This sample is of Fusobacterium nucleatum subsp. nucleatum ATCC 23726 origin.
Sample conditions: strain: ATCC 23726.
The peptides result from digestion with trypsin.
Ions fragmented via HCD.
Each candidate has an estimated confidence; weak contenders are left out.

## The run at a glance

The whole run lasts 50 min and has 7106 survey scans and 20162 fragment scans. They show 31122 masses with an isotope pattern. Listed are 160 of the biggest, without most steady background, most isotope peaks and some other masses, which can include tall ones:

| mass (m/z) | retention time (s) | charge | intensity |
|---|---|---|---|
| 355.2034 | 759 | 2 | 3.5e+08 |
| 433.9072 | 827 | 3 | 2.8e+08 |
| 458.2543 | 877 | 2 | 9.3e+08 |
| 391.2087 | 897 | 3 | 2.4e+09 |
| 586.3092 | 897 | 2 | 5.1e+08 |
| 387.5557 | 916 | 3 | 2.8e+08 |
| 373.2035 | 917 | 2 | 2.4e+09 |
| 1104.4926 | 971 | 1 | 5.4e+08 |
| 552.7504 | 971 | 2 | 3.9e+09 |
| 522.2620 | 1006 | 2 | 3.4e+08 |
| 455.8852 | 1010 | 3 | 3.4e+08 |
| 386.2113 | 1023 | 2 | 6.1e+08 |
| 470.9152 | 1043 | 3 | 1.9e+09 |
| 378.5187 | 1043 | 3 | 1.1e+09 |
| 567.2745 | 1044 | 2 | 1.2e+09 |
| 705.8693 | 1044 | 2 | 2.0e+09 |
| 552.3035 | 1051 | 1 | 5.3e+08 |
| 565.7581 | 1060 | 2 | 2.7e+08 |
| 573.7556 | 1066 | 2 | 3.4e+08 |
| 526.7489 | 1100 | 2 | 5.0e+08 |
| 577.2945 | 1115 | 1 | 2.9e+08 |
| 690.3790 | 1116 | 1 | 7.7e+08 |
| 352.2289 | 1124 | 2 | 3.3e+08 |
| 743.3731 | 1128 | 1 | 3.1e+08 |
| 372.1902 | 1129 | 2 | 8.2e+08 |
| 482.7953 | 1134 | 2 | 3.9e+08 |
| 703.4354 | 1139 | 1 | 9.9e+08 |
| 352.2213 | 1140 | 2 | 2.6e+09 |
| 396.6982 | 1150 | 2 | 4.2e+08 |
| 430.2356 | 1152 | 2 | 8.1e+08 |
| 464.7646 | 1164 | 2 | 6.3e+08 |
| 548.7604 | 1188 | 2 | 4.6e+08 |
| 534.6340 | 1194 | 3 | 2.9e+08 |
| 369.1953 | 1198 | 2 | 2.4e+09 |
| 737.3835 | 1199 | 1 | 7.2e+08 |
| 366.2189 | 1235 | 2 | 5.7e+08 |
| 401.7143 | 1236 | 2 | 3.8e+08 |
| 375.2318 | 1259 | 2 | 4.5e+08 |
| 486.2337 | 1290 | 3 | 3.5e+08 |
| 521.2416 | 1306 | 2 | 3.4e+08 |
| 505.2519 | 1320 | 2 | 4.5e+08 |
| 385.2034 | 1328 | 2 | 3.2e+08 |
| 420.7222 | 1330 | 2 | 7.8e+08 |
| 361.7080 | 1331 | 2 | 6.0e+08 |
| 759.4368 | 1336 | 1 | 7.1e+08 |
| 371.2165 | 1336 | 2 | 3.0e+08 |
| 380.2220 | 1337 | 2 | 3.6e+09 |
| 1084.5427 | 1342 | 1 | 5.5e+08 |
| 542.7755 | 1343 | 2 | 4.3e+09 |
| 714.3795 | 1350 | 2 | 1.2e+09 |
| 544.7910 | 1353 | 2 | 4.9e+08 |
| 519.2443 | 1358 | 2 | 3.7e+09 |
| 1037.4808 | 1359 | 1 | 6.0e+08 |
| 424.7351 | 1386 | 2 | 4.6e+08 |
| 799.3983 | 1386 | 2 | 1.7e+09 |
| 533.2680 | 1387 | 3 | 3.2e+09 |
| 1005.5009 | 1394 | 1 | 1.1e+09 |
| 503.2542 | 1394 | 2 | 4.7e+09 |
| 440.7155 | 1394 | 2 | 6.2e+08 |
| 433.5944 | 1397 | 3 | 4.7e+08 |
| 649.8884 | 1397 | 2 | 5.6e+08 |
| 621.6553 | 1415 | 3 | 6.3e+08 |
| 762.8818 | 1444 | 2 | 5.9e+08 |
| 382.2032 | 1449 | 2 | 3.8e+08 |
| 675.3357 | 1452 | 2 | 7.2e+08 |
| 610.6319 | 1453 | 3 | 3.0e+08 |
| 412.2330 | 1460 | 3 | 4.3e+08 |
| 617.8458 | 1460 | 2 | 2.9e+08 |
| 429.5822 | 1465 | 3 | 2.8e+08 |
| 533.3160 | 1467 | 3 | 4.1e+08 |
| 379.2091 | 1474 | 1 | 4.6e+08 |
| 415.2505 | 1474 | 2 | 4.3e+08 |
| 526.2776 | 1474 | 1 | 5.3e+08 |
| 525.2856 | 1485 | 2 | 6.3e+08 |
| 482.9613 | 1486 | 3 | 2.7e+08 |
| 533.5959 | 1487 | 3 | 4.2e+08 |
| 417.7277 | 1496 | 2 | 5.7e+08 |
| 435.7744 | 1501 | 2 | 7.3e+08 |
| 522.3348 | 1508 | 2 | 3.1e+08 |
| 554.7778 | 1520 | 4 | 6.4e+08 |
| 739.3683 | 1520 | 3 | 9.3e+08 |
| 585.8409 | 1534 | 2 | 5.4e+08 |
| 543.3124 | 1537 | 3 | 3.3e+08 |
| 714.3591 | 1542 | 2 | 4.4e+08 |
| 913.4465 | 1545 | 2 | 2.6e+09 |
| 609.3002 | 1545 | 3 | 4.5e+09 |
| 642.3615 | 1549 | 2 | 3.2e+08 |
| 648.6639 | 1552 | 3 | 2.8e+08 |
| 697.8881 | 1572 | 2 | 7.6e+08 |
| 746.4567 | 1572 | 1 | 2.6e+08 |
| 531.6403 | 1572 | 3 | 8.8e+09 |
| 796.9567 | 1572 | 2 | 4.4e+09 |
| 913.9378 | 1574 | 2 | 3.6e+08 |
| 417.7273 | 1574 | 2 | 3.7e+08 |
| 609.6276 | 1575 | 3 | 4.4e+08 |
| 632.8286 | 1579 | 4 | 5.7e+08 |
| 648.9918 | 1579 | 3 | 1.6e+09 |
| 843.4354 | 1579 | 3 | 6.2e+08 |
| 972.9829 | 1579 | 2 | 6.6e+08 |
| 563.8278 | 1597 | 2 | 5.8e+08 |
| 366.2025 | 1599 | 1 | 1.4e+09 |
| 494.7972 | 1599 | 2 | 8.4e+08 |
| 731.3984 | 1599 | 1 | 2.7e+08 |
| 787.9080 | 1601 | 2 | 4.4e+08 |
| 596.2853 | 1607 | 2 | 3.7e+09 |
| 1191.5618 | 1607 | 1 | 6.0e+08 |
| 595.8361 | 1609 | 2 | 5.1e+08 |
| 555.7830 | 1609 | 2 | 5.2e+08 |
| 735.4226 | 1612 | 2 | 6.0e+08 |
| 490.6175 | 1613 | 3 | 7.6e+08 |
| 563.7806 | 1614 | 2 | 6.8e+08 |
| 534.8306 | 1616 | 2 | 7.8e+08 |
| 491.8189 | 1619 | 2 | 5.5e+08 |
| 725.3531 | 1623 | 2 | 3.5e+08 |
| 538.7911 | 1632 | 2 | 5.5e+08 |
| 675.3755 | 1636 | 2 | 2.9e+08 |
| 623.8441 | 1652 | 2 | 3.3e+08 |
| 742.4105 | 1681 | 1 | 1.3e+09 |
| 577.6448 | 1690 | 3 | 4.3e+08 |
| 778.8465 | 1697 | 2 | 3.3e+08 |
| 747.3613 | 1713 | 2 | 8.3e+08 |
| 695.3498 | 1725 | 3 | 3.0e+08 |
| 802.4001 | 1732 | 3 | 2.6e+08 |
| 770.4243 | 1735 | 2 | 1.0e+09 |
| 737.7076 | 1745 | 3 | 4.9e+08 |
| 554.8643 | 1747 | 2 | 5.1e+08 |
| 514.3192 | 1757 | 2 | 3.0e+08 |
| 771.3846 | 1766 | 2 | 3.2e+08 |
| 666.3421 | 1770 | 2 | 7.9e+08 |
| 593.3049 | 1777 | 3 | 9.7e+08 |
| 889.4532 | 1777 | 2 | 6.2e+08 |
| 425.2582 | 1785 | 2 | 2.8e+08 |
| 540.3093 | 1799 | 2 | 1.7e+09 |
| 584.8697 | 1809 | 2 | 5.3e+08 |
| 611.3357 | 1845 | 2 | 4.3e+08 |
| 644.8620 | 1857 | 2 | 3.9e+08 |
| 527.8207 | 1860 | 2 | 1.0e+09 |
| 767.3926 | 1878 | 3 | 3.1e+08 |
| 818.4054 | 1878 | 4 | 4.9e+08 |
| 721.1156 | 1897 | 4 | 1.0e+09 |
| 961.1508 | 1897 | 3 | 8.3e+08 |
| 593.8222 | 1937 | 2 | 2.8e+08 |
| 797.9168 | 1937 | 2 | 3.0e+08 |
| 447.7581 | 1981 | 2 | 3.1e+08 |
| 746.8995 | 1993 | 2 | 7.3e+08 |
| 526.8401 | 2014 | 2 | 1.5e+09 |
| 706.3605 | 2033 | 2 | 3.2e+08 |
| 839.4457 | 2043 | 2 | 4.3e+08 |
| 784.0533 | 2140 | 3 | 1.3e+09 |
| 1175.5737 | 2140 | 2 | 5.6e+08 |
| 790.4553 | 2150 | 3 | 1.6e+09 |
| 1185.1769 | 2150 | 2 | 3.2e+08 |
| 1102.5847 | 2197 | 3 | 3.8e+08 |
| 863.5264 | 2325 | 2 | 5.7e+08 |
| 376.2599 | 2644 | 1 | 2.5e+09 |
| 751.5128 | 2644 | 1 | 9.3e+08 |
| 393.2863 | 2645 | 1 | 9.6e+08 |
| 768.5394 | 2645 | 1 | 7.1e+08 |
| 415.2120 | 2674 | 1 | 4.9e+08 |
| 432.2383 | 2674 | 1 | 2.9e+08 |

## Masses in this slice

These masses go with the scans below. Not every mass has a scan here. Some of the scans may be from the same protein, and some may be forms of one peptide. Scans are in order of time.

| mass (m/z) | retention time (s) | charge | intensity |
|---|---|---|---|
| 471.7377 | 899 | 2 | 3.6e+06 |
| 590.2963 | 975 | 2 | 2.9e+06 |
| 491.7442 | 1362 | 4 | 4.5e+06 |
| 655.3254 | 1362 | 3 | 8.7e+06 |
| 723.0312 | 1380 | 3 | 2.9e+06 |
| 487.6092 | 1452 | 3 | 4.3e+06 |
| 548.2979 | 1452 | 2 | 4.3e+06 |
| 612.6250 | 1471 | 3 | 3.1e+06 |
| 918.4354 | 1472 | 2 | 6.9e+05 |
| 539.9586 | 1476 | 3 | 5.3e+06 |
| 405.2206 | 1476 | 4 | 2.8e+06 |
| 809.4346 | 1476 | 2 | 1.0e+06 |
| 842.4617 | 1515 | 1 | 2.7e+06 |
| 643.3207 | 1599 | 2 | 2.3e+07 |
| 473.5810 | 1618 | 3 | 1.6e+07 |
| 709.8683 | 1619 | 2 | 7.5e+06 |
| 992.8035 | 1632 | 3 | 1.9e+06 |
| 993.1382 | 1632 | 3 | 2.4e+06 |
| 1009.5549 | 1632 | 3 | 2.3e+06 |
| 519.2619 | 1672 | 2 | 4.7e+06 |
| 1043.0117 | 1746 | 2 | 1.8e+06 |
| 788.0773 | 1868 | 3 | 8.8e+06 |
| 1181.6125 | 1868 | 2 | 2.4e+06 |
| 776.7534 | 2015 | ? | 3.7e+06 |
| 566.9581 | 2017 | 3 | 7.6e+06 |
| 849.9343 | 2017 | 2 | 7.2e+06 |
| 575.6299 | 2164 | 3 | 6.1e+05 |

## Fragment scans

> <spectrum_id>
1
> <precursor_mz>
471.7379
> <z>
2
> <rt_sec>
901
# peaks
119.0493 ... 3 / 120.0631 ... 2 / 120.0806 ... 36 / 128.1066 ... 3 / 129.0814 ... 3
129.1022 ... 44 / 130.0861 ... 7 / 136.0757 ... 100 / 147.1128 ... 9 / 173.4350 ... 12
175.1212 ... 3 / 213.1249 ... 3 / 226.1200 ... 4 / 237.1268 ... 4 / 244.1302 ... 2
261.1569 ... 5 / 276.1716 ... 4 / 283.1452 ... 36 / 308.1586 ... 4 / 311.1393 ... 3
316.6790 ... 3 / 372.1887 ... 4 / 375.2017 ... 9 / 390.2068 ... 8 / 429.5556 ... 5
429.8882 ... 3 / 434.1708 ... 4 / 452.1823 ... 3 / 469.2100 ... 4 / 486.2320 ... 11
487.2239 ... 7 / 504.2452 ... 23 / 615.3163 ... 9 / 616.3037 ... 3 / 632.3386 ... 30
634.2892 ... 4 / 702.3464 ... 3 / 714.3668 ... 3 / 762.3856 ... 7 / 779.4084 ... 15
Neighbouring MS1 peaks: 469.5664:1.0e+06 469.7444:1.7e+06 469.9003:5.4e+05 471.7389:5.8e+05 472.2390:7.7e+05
Proposed sequence: YFKENNK [99%]
Peak assignments:
  120.0806 imm. F
  129.1022 y1-18
  130.0861 y1-17
  136.0757 imm. Y
  147.1128 y1
  244.1302 y2-17
  261.1569 y2
  276.1716 int FK
  283.1452 a2
  308.1586 y5-17^2
  311.1393 b2
  372.1887 int KEN
  375.2017 y3
  390.2068 y6^2
  486.2320 y4-18
  487.2239 y4-17
  504.2452 y4
  615.3163 y5-17
  632.3386 y5
  762.3856 y6-17
  779.4084 y6

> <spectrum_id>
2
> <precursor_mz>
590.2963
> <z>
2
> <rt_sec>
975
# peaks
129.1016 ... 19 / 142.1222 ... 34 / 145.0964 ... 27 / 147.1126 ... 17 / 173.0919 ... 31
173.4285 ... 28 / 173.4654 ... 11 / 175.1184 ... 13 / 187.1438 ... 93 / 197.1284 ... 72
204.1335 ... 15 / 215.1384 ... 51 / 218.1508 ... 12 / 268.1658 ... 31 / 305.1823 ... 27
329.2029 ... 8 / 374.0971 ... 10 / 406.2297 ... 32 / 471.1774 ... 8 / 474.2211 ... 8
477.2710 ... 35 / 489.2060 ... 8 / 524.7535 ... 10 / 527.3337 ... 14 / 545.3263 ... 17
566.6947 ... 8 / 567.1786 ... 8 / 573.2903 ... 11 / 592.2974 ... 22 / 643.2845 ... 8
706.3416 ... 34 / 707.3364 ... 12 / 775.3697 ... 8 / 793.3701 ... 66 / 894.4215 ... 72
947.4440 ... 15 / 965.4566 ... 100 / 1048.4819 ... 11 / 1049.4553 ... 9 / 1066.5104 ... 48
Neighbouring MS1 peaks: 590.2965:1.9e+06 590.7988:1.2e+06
Proposed sequence: ITATSNDATTGK [99%]
Peak assignments:
  129.1016 y1-18
  145.0964 int TA-28
  147.1126 y1
  173.0919 int TA
  187.1438 a2
  197.1284 b2-18
  204.1335 y2
  215.1384 b2
  268.1658 b3-18
  305.1823 y3
  406.2297 y4
  474.2211 y10-18^2
  477.2710 y5
  524.7535 y11-18^2
  592.2974 y6
  706.3416 y7
  775.3697 y8-18
  793.3701 y8
  894.4215 y9
  947.4440 y10-18
  965.4566 y10
  1048.4819 y11-18
  1049.4553 y11-17
  1066.5104 y11

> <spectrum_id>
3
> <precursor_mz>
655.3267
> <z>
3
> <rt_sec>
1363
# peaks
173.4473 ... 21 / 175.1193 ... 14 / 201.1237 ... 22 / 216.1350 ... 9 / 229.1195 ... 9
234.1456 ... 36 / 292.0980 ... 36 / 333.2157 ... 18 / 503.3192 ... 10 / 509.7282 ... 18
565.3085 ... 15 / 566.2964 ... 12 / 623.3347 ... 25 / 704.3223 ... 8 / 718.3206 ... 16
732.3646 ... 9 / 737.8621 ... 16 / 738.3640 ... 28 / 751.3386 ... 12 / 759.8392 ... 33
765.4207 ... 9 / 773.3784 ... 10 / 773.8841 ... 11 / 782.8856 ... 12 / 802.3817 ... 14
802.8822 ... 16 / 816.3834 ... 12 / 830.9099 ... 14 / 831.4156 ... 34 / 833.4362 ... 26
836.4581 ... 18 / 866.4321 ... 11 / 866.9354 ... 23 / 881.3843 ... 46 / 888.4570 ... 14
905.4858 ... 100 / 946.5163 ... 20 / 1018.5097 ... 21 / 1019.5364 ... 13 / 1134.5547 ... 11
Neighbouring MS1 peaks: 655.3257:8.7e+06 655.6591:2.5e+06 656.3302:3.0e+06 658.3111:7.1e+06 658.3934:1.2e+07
Proposed sequence: KGC[+57.0215]ESGVYHLTNDGIVSK [90%]
Peak assignments:
  216.1350 y2-18
  234.1456 y2
  333.2157 y3
  503.3192 y5
  509.7282 b9^2
  718.3206 b7
  759.8392 b14^2
  816.3834 b15^2
  833.4362 y8
  881.3843 b8
  946.5163 y9

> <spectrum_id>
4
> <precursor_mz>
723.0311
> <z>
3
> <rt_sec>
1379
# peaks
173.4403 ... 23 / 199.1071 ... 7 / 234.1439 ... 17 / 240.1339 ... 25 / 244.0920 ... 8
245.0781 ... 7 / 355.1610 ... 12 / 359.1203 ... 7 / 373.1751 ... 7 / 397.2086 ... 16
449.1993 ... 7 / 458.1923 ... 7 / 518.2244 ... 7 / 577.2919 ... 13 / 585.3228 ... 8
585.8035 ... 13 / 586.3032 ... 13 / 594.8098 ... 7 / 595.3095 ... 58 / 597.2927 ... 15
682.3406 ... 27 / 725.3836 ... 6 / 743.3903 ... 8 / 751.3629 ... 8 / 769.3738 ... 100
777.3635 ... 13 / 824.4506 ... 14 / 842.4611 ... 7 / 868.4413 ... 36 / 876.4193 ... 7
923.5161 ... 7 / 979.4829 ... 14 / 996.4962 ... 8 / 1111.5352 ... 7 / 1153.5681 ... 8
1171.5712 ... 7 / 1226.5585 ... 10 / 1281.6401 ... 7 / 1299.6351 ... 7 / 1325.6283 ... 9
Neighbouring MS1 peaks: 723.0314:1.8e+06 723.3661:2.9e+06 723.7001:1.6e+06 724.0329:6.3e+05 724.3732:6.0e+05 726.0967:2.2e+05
Proposed sequence: EKDELKVVDDQVSSPTYSK [99%]
Peak assignments:
  199.1071 y3^2
  234.1439 y2
  240.1339 b2-18
  244.0920 int DQ
  245.0781 int DE
  355.1610 b3-18
  359.1203 int DDQ
  373.1751 b3
  397.2086 y3
  577.2919 y5-18
  586.3032 b10^2
  595.3095 y5
  597.2927 b5-18
  682.3406 y6
  725.3836 b6-18
  743.3903 b6
  751.3629 y7-18
  769.3738 y7
  824.4506 b7-18
  842.4611 b7
  868.4413 y8
  923.5161 b8-18
  979.4829 y9-17
  996.4962 y9
  1111.5352 y10
  1153.5681 b10-18
  1171.5712 b10
  1226.5585 y11
  1281.6401 b11-18
  1299.6351 b11
  1325.6283 y12

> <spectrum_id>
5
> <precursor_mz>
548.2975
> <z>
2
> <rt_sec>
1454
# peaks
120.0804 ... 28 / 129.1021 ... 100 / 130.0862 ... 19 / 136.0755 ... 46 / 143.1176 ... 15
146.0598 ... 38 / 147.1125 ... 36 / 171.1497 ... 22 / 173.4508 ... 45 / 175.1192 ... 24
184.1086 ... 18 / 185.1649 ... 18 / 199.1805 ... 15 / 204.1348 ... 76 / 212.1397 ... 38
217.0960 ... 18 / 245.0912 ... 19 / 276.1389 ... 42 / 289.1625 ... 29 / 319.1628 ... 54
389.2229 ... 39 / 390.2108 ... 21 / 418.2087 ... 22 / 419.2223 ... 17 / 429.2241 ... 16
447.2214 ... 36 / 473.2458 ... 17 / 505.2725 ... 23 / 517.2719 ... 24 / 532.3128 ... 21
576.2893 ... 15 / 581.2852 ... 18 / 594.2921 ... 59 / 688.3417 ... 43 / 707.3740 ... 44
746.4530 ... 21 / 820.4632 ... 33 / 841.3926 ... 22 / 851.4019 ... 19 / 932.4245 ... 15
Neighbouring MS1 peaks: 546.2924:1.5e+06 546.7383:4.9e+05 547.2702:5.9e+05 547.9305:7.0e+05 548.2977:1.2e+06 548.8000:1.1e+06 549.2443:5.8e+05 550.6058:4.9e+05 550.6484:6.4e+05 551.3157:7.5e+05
Proposed sequence: M[+15.9949]KLIFGAN[+0.9840]GK [98%]
Peak assignments:
  120.0804 imm. F
  129.1021 y1-18
  130.0862 y1-17
  147.1125 y1
  204.1348 y2
  212.1397 b2-64
  276.1389 b2
  319.1628 y3
  389.2229 b3
  447.2214 y5
  594.2921 y6
  707.3740 y7
  820.4632 y8

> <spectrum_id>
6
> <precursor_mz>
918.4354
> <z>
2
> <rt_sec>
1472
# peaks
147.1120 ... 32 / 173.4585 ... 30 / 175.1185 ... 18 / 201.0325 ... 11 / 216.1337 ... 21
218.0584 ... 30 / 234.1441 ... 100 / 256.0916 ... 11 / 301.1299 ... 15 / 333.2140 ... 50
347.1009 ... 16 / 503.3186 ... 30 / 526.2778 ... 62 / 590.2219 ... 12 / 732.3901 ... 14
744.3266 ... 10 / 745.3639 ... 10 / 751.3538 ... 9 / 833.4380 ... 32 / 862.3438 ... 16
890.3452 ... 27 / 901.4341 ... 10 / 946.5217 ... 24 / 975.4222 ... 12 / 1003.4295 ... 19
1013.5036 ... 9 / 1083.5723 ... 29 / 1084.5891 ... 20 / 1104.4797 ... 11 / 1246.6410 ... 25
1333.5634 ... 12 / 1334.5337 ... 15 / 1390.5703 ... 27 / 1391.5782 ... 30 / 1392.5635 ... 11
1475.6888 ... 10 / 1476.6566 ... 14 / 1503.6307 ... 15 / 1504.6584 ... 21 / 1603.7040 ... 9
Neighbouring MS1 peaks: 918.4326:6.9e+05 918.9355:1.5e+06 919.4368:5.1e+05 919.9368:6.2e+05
Compared with scan 3, the neutral mass is about 128.10 Da lighter. Recurring here: that scan's y2, y3, y5, y8 and y9. Shifted by that mass: scan 3's b7 to 590.2219 (b6 here).
Proposed sequence: GC[+57.0215]ESGVYHLTNDGIVSK [99%]
Peak assignments:
  147.1120 y1
  216.1337 y2-18
  218.0584 b2
  234.1441 y2
  301.1299 int YH
  333.2140 y3
  347.1009 b3
  503.3186 y5
  590.2219 b6
  732.3901 y7
  833.4380 y8
  890.3452 b8
  946.5217 y9
  1003.4295 b9
  1083.5723 y10
  1104.4797 b10
  1246.6410 y11
  1333.5634 b12
  1390.5703 b13
  1391.5782 b13 iso1
  1503.6307 b14

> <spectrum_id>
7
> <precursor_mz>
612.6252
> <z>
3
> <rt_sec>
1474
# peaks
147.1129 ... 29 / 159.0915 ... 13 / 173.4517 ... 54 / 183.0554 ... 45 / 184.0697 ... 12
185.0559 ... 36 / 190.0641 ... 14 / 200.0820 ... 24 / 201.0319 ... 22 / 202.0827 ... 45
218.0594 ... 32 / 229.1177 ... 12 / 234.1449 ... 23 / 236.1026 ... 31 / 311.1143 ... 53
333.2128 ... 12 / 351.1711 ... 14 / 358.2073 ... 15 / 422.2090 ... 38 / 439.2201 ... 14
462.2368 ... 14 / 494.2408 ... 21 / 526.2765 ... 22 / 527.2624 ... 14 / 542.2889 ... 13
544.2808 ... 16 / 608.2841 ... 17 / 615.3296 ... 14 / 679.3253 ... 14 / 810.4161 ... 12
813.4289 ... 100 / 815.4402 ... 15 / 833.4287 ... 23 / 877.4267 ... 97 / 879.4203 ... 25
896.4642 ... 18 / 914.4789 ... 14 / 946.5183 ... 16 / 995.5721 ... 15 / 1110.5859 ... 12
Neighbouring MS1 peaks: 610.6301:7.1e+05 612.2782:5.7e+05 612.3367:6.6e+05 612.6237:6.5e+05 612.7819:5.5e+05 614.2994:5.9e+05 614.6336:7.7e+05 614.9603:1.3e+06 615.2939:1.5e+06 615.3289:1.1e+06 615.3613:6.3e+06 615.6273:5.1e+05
Same neutral mass as scan 6, at another charge and at about the same time. Recurring here: that scan's b2, y1, y2, y3, y8 and y9.
Proposed sequence: GC[+57.0215]ESGVYHLTNDGIVSK [90%]
Peak assignments:
  147.1129 y1
  190.0641 a2
  218.0594 b2
  234.1449 y2
  333.2128 y3
  542.2889 y10^2
  833.4287 y8
  946.5183 y9

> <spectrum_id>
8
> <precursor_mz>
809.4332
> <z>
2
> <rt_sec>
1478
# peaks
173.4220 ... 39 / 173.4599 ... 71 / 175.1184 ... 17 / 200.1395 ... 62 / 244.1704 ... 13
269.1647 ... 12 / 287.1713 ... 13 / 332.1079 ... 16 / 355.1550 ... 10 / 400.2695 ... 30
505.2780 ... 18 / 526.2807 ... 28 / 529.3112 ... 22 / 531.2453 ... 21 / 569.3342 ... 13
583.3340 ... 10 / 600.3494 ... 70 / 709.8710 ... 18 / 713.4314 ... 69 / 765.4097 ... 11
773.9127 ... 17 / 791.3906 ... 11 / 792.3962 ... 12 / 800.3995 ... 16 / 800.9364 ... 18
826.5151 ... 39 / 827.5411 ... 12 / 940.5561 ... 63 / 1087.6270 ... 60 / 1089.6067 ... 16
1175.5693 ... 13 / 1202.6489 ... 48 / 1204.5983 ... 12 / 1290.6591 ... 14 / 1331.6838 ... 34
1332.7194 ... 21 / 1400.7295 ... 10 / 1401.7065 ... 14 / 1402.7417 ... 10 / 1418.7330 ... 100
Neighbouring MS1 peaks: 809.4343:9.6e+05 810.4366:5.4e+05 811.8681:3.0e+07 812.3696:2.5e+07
Proposed sequence: AKSEDFNLLAERPK [99%]
Peak assignments:
  200.1395 b2
  244.1704 y2
  269.1647 b3-18
  287.1713 b3
  332.1079 int SED
  400.2695 y3
  529.3112 y4
  531.2453 b5
  600.3494 y5
  709.8710 y12^2
  713.4314 y6
  765.4097 y13-17^2
  773.9127 y13^2
  826.5151 y7
  940.5561 y8
  1087.6270 y9
  1202.6489 y10
  1331.6838 y11
  1400.7295 y12-18
  1401.7065 y12-17
  1418.7330 y12

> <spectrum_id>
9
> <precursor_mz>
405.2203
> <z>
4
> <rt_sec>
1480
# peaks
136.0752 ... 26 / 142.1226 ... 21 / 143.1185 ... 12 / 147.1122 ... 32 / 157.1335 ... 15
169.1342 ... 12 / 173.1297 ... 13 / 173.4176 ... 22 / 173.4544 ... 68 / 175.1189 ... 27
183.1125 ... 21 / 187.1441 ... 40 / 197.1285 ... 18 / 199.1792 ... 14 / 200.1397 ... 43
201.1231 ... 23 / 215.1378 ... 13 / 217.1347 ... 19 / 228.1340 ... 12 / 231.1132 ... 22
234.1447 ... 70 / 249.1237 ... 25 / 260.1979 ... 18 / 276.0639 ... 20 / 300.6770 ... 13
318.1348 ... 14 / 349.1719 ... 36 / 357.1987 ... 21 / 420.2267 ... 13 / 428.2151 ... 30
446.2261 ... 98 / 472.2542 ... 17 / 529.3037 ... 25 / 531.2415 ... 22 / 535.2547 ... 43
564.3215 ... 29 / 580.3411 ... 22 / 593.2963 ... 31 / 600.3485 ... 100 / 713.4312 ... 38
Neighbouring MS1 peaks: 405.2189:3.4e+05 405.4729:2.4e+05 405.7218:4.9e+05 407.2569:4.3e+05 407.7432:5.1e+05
Same neutral mass as scan 8, at another charge and at about the same time. Shared peaks include that scan's b2, b5, y5 and y6.
Proposed sequence: AKSEDFNLLAERPK [90%]
Peak assignments:
  147.1122 y1
  183.1125 b2-17
  200.1397 b2
  300.6770 y5^2
  531.2415 b5
  600.3485 y5
  713.4312 y6

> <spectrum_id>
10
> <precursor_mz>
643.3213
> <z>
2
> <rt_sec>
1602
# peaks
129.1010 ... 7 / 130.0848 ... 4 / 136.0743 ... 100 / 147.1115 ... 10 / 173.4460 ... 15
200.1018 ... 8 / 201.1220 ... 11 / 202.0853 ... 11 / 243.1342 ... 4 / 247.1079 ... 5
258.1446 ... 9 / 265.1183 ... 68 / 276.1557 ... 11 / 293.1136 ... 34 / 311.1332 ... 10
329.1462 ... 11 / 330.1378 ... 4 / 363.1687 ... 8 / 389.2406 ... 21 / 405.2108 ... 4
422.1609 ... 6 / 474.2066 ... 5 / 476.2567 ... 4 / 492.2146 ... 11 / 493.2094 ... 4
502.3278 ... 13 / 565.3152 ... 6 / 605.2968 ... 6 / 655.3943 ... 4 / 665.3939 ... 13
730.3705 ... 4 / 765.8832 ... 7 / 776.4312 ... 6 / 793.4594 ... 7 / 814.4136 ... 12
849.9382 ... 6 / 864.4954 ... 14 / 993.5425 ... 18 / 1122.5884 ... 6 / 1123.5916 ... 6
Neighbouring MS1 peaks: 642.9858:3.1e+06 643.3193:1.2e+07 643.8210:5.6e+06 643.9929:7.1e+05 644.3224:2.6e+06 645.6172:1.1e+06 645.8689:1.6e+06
Proposed sequence: YEEAQYILEK [99%]
Peak assignments:
  130.0848 y1-17
  136.0743 imm. Y
  147.1115 y1
  243.1342 int LE
  258.1446 y2-18
  265.1183 a2
  276.1557 y2
  293.1136 b2
  329.1462 int EAQ
  363.1687 int AQY
  389.2406 y3
  422.1609 b3
  476.2567 int AQYI
  492.2146 int EAQY
  502.3278 y4
  665.3939 y5
  776.4312 y6-17
  793.4594 y6
  864.4954 y7
  993.5425 y8
  1122.5884 y9
  1123.5916 y9 iso1

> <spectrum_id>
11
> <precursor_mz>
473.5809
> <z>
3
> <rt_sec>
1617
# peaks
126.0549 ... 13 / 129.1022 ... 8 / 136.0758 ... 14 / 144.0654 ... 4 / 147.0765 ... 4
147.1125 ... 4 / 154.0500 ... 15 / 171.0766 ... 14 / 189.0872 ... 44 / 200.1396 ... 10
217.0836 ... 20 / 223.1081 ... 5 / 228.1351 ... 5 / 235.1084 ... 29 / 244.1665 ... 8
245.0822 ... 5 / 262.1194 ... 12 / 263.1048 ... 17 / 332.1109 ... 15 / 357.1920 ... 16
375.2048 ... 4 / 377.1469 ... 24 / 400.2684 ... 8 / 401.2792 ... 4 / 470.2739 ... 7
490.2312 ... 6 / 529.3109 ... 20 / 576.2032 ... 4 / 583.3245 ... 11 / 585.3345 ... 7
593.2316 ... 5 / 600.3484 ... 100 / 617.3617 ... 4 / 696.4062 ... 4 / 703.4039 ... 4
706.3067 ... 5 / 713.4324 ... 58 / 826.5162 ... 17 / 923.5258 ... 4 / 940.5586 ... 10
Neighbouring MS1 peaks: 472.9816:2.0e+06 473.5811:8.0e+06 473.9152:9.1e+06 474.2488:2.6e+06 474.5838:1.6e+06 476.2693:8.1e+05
Relative to scan 8, this peptide measures about 199.13 Da lighter. Recurring here: that scan's y2, y3, y4, y5, y6, y7 and y8. Moved by the same mass: scan 8's b5 to 332.1109 (b3 here).
Proposed sequence: SEDFNLLAERPK [99%]
Peak assignments:
  129.1022 y1-18
  147.1125 y1
  189.0872 a2
  200.1396 int NL-28
  217.0836 b2
  228.1351 int NL
  235.1084 int DF-28
  244.1665 y2
  262.1194 int FN
  263.1048 int DF
  332.1109 b3
  357.1920 int AER
  375.2048 int FNL
  377.1469 int DFN
  400.2684 y3
  470.2739 int LAER
  490.2312 int DFNL
  529.3109 y4
  583.3245 y5-17
  600.3484 y5
  696.4062 y6-17
  706.3067 b6
  713.4324 y6
  826.5162 y7
  923.5258 y8-17
  940.5586 y8

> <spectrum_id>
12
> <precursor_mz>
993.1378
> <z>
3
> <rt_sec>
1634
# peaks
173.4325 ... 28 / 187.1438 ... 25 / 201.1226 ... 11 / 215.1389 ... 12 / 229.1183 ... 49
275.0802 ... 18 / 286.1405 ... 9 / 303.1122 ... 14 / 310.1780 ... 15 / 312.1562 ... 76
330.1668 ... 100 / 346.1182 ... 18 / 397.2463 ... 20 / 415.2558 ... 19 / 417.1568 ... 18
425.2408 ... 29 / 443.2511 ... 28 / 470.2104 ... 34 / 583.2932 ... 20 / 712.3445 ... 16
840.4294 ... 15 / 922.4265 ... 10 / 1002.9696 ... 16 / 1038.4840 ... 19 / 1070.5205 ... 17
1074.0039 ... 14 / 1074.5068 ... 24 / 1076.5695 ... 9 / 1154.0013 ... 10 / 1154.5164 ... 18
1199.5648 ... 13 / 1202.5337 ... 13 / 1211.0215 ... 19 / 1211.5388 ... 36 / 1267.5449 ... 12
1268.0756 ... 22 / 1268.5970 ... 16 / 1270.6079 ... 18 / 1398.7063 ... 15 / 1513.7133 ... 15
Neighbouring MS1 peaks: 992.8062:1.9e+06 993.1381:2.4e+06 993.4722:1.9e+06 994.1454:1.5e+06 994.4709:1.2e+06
Proposed sequence: IDTIIN[+0.9840]C[+57.0215]AAYNDVDKAETEKELC[+57.0215]YK [45%]; or IDTIINC[+57.0215]AAYNDVDKAETEKELC[+57.0215]YK at M+1 [45%]
The 1 Da shift has two readings: isotope or deamidation.
Peak assignments under the best match:
  187.1438 int TI-28
  201.1226 a2
  215.1389 int TI
  229.1183 b2
  303.1122 int C[+57.0215]AA
  310.1780 y2
  312.1562 b3-18
  330.1668 b3
  415.2558 a4
  425.2408 b4-18
  443.2511 b4
  470.2104 y3
  583.2932 y4
  712.3445 y5
  840.4294 y6
  1002.9696 y16^2
  1038.4840 y17^2
  1070.5205 y8
  1074.0039 y18^2
  1074.5068 y18^2 iso1
  1199.5648 y9
  1202.5337 y20-18^2
  1211.5388 y20^2
  1268.0756 y21^2
  1270.6079 y10
  1398.7063 y11
  1513.7133 y12

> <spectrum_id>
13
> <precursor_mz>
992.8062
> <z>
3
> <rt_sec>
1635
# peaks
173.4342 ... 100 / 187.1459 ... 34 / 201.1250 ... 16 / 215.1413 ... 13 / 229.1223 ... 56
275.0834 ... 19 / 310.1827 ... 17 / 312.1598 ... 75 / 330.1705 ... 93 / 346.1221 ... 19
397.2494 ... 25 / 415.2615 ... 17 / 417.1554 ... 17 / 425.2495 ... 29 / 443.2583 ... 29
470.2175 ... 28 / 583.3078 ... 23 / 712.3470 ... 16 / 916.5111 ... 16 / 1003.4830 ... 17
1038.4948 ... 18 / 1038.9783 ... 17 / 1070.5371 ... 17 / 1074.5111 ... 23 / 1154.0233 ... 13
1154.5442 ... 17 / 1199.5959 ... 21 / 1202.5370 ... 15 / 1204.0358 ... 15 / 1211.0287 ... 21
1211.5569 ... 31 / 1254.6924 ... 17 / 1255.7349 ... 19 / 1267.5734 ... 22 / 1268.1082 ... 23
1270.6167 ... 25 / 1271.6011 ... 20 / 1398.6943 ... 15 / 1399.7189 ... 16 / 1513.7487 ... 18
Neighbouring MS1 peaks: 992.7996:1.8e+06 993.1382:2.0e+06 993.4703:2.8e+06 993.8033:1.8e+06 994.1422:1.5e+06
Proposed sequence: IDTIINC[+57.0215]AAYNDVDKAETEKELC[+57.0215]YK [90%]
Peak assignments:
  187.1459 int TI-28
  201.1250 a2
  215.1413 int TI
  229.1223 b2
  275.0834 int NC[+57.0215]
  310.1827 y2
  312.1598 b3-18
  330.1705 b3
  346.1221 int NC[+57.0215]A
  415.2615 a4
  425.2495 b4-18
  443.2583 b4
  470.2175 y3
  583.3078 y4
  712.3470 y5
  1038.4948 y17^2
  1070.5371 y8
  1154.0233 y19^2
  1199.5959 y9
  1202.5370 y20-17^2
  1211.0287 y20^2
  1267.5734 y21^2
  1270.6167 y10
  1398.6943 y11
  1513.7487 y12

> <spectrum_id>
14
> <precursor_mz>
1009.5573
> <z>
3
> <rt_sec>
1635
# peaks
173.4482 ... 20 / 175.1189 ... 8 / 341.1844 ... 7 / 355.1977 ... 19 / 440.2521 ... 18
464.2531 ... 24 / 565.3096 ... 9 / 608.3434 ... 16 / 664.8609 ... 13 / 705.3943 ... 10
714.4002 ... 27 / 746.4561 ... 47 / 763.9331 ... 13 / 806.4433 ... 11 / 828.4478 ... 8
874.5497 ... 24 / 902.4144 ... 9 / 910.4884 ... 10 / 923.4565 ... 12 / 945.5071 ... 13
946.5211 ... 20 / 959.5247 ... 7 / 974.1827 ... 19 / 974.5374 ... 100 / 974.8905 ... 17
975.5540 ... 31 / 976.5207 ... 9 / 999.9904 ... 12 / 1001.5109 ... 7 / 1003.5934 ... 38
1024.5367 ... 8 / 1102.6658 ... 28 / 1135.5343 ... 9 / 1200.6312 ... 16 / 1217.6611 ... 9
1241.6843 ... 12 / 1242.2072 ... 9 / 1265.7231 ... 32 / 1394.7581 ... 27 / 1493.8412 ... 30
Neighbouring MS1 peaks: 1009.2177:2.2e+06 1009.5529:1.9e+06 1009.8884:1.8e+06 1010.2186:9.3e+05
Proposed sequence: none found

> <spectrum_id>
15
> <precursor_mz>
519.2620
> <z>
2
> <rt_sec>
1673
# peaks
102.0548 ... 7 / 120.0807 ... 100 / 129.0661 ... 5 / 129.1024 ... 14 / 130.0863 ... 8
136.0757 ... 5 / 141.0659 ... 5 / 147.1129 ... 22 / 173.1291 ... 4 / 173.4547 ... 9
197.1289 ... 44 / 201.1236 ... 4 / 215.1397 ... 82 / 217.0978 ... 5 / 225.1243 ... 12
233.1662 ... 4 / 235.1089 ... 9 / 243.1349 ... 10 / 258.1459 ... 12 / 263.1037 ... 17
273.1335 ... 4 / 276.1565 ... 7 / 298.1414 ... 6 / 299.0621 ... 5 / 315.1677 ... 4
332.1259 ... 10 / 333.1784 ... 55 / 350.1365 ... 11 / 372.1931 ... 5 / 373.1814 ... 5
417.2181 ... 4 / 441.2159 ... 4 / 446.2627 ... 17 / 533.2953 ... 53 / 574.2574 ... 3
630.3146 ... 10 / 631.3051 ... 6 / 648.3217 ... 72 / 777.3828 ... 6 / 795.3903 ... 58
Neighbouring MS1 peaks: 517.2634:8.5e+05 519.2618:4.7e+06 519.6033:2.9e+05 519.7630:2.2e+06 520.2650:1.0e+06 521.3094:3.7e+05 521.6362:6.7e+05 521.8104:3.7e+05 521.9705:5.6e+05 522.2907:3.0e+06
Proposed sequence: ELFDSIGEK [99%]
Peak assignments:
  102.0548 a1
  120.0807 imm. F
  129.1024 y1-18
  130.0863 y1-17
  147.1129 y1
  173.1291 int SI-28
  201.1236 int SI
  215.1397 a2
  225.1243 b2-18
  235.1089 int FD-28
  243.1349 b2
  258.1459 y2-18
  263.1037 int FD
  276.1565 y2
  315.1677 y3-18
  332.1259 int FDS-18
  333.1784 y3
  350.1365 int FDS
  372.1931 b3-18
  446.2627 y4
  533.2953 y5
  574.2574 b5-18
  630.3146 y6-18
  648.3217 y6
  777.3828 y7-18
  795.3903 y7

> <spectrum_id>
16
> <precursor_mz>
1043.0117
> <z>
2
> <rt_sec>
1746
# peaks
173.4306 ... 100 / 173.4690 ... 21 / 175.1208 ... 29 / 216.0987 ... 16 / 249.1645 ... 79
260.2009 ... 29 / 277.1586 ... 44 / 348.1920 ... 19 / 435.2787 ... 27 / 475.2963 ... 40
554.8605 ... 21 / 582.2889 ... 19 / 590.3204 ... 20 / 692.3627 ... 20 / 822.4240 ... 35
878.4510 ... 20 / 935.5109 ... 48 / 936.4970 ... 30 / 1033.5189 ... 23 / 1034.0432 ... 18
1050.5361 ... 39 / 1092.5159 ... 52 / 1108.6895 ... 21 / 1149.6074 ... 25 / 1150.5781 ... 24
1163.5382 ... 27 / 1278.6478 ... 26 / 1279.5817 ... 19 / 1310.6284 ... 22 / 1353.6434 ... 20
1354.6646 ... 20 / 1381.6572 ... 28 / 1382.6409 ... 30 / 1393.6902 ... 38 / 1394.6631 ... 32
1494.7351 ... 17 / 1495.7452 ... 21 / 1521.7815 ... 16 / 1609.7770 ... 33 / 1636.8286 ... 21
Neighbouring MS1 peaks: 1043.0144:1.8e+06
Proposed sequence: YIATDKDEVDITNGDFLR [99%]
Peak assignments:
  175.1208 y1
  249.1645 a2
  277.1586 b2
  348.1920 b3
  435.2787 y3
  692.3627 b6
  822.4240 y7
  935.5109 y8
  1033.5189 y9-17
  1050.5361 y9
  1149.6074 y10
  1278.6478 y11
  1393.6902 y12
  1521.7815 y13
  1636.8286 y14
Probable second peptide in the scan: YGITREEQDAFALDSQLK/2 at m/z 1042.52, with y2 260.2009, y4 475.2963, y5 590.3204, b9 1092.5159, b11 1310.6284, b12 1381.6572, b13 1494.7351, b14 1609.7770

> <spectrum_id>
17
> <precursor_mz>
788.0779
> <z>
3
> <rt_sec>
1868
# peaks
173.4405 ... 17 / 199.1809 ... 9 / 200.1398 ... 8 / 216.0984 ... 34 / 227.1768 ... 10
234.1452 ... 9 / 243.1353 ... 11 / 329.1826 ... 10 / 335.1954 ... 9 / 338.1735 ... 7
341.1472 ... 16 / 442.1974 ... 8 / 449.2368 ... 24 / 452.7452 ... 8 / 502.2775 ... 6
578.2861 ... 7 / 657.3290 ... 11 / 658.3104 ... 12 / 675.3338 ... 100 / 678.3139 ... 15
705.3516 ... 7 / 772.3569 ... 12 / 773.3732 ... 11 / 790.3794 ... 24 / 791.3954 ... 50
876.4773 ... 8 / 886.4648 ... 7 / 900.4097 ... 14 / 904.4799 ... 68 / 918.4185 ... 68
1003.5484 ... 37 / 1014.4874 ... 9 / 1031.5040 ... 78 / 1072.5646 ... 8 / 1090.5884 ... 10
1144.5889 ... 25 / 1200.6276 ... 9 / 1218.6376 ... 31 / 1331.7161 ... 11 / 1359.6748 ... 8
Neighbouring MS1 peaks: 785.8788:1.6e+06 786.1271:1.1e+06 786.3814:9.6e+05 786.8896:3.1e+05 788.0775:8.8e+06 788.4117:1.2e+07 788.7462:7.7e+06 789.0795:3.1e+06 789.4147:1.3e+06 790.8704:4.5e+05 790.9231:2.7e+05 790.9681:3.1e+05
Proposed sequence: AKYEGELLVSQIIENPENTSK [99%]
Peak assignments:
  199.1809 int LL-28
  200.1398 b2
  216.0984 int SQ
  227.1768 int LL
  234.1452 y2
  243.1353 int EL
  329.1826 int SQI
  335.1954 y3
  338.1735 y6^2
  341.1472 int ENP
  442.1974 int PENT
  449.2368 y4
  452.7452 b8^2
  502.2775 b9^2
  657.3290 y6-18
  658.3104 y6-17
  675.3338 y6
  678.3139 b6
  772.3569 y7-17
  791.3954 b7
  886.4648 b8-18
  900.4097 y8-18
  904.4799 b8
  918.4185 y8
  1003.5484 b9
  1031.5040 y9
  1072.5646 b10-18
  1090.5884 b10
  1144.5889 y10
  1200.6276 b11-18
  1218.6376 b11
  1331.7161 b12
  1359.6748 y12

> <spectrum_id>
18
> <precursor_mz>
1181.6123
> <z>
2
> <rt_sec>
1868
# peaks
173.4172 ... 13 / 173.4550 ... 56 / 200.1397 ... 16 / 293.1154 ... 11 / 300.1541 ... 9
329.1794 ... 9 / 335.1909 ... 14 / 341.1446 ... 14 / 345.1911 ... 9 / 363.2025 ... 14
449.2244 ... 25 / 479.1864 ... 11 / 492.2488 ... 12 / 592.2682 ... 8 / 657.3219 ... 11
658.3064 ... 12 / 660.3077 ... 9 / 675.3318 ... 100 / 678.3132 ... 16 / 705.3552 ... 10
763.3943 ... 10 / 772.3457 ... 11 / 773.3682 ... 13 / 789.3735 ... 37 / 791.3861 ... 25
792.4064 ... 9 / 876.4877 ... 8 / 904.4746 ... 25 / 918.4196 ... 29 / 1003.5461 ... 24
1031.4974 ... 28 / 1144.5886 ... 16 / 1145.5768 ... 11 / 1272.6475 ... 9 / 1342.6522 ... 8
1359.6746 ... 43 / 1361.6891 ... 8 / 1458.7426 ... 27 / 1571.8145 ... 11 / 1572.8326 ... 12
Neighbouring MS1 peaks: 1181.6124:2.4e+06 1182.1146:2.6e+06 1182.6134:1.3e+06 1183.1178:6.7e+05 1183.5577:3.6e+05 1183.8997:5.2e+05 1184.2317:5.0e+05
The same neutral mass as scan 17, in a different charge state and at about the same time. Shared peaks include scan 17's b8, b9, y3, y6, y8, y9, y10 and y12.
Proposed sequence: AKYEGELLVSQIIENPENTSK [99%]
Peak assignments:
  200.1397 b2
  293.1154 int YE
  300.1541 int GEL
  329.1794 int SQI
  335.1909 y3
  341.1446 int ENP
  345.1911 b3-18
  363.2025 b3
  492.2488 b4
  657.3219 y6-18
  658.3064 y6-17
  660.3077 b6-18
  675.3318 y6
  678.3132 b6
  763.3943 a7
  772.3457 y7-17
  773.3682 b7-18
  789.3735 y7
  791.3861 b7
  876.4877 a8
  904.4746 b8
  918.4196 y8
  1003.5461 b9
  1031.4974 y9
  1144.5886 y10
  1272.6475 y11
  1342.6522 y12-17
  1359.6746 y12
  1458.7426 y13
  1571.8145 y14

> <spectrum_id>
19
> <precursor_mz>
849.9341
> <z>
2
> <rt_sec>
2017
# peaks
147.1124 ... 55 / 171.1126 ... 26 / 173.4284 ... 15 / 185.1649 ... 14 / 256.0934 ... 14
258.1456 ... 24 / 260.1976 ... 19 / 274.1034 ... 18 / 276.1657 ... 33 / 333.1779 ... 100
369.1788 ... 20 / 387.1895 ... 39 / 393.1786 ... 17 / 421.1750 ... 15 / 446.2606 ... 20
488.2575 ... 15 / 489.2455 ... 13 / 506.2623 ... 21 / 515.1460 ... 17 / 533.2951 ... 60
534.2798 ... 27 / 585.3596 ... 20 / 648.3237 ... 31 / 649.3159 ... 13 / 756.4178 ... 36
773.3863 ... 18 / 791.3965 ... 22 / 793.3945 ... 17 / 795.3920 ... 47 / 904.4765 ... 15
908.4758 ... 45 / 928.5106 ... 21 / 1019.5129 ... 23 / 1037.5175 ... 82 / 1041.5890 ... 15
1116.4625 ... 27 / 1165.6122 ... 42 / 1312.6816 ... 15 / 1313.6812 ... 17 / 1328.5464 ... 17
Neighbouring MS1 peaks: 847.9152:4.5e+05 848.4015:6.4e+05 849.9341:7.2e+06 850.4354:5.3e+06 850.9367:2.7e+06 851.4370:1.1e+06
Against scan 15, this peptide measures about 661.34 Da heavier. The peaks in common include that scan's y1, y3, y4, y5, y6 and y7. Moved by the same mass: scan 15's b2 to 904.4765 (b8 here).
Proposed sequence: LGTDFKELFDSIGEK [99%]
Peak assignments:
  147.1124 y1
  171.1126 b2
  256.0934 int GTD-18
  258.1456 y2-18
  274.1034 int GTD
  333.1779 y3
  369.1788 b4-18
  387.1895 b4
  421.1750 int GTDF
  446.2606 y4
  533.2951 y5
  648.3237 y6
  773.3863 b7-18
  791.3965 b7
  793.3945 y14^2
  795.3920 y7
  904.4765 b8
  908.4758 y8
  1019.5129 y9-18
  1037.5175 y9
  1165.6122 y10
  1312.6816 y11
  1313.6812 y11 iso1

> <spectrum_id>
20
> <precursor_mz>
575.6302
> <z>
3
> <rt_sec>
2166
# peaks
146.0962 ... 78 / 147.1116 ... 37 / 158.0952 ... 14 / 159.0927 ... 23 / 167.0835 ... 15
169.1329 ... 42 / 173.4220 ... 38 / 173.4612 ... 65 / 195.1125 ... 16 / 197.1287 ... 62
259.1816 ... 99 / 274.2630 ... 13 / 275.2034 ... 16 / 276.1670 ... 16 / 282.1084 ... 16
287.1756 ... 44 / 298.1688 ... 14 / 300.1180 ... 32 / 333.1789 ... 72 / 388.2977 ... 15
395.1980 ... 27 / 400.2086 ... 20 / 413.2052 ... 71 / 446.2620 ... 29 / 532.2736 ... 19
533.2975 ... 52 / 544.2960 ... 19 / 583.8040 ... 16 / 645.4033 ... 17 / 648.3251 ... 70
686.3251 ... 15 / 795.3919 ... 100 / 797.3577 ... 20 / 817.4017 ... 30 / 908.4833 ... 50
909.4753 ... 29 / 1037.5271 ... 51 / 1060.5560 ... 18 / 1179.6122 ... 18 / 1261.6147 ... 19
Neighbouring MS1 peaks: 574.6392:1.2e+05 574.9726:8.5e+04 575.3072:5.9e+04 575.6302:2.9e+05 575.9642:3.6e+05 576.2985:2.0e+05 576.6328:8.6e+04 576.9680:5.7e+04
Relative to scan 19, this peptide measures about 26.02 Da heavier. Shared peaks include scan 19's y1, y3, y4, y5, y6, y7, y8 and y9. Shifted by that mass: that scan's b2 to 197.1287, b4 to 413.2052, b7 to 817.4017.
Proposed sequence: [+26.0157]-LGTDFKELFDSIGEK [90%]
Peak assignments:
  147.1116 y1
  169.1329 a2
  197.1287 b2
  333.1789 y3
  395.1980 b4-18
  400.2086 b7-18^2
  413.2052 b4
  446.2620 y4
  533.2975 y5
  648.3251 y6
  795.3919 y7
  817.4017 b7
  908.4833 y8
  1037.5271 y9
  1060.5560 b9-17
  1261.6147 b11-18

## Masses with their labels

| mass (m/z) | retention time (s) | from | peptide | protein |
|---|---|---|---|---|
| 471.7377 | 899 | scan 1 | YFKENNK | rfbD |
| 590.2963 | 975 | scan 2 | ITATSNDATTGK | Hep/Hag repeat protein (D5RBK6) |
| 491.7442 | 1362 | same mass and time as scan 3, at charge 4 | KGC[+57.0215]ESGVYHLTNDGIVSK | rfbD |
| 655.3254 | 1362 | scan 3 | KGC[+57.0215]ESGVYHLTNDGIVSK | rfbD |
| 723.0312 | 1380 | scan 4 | EKDELKVVDDQVSSPTYSK | rfbD |
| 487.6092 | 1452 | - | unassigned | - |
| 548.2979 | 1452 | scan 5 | M[+15.9949]KLIFGAN[+0.9840]GK | rfbD |
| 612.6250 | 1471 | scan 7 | GC[+57.0215]ESGVYHLTNDGIVSK | rfbD |
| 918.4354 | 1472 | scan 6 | GC[+57.0215]ESGVYHLTNDGIVSK | rfbD |
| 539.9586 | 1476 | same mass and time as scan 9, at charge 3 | AKSEDFNLLAERPK | rfbD |
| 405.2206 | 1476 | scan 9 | AKSEDFNLLAERPK | rfbD |
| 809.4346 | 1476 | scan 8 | AKSEDFNLLAERPK | rfbD |
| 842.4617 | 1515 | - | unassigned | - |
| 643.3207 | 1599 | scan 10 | YEEAQYILEK | rfbD |
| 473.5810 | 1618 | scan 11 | SEDFNLLAERPK | rfbD |
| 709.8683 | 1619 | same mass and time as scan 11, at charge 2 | SEDFNLLAERPK | rfbD |
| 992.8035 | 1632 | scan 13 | IDTIINC[+57.0215]AAYNDVDKAETEKELC[+57.0215]YK | rfbD |
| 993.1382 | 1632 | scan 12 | IDTIIN[+0.9840]C[+57.0215]AAYNDVDKAETEKELC[+57.0215]YK (uncertain) | rfbD |
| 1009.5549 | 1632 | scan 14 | unassigned | - |
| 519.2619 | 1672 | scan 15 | ELFDSIGEK | rfbD |
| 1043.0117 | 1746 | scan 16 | YIATDKDEVDITNGDFLR | rfbD |
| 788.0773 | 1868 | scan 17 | AKYEGELLVSQIIENPENTSK | rfbD |
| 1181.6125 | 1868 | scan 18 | AKYEGELLVSQIIENPENTSK | rfbD |
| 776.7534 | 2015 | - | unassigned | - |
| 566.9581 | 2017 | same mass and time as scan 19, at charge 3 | LGTDFKELFDSIGEK | rfbD |
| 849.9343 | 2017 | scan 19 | LGTDFKELFDSIGEK | rfbD |
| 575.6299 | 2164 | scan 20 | [+26.0157]-LGTDFKELFDSIGEK | rfbD |

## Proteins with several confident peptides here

- Scans 1, 3, 4, 5, 6, 7, 8, 9, 10, 11, 12, 13, 15, 16, 17, 18, 19 and 20: 13 peptides of dTDP-4-dehydrorhamnose reductase (rfbD, D5RFH7). These scans cover residues 1-43, 55-79, 138-158, 185-203, 215-242, 252-265 and 292-298 of its 307 residues.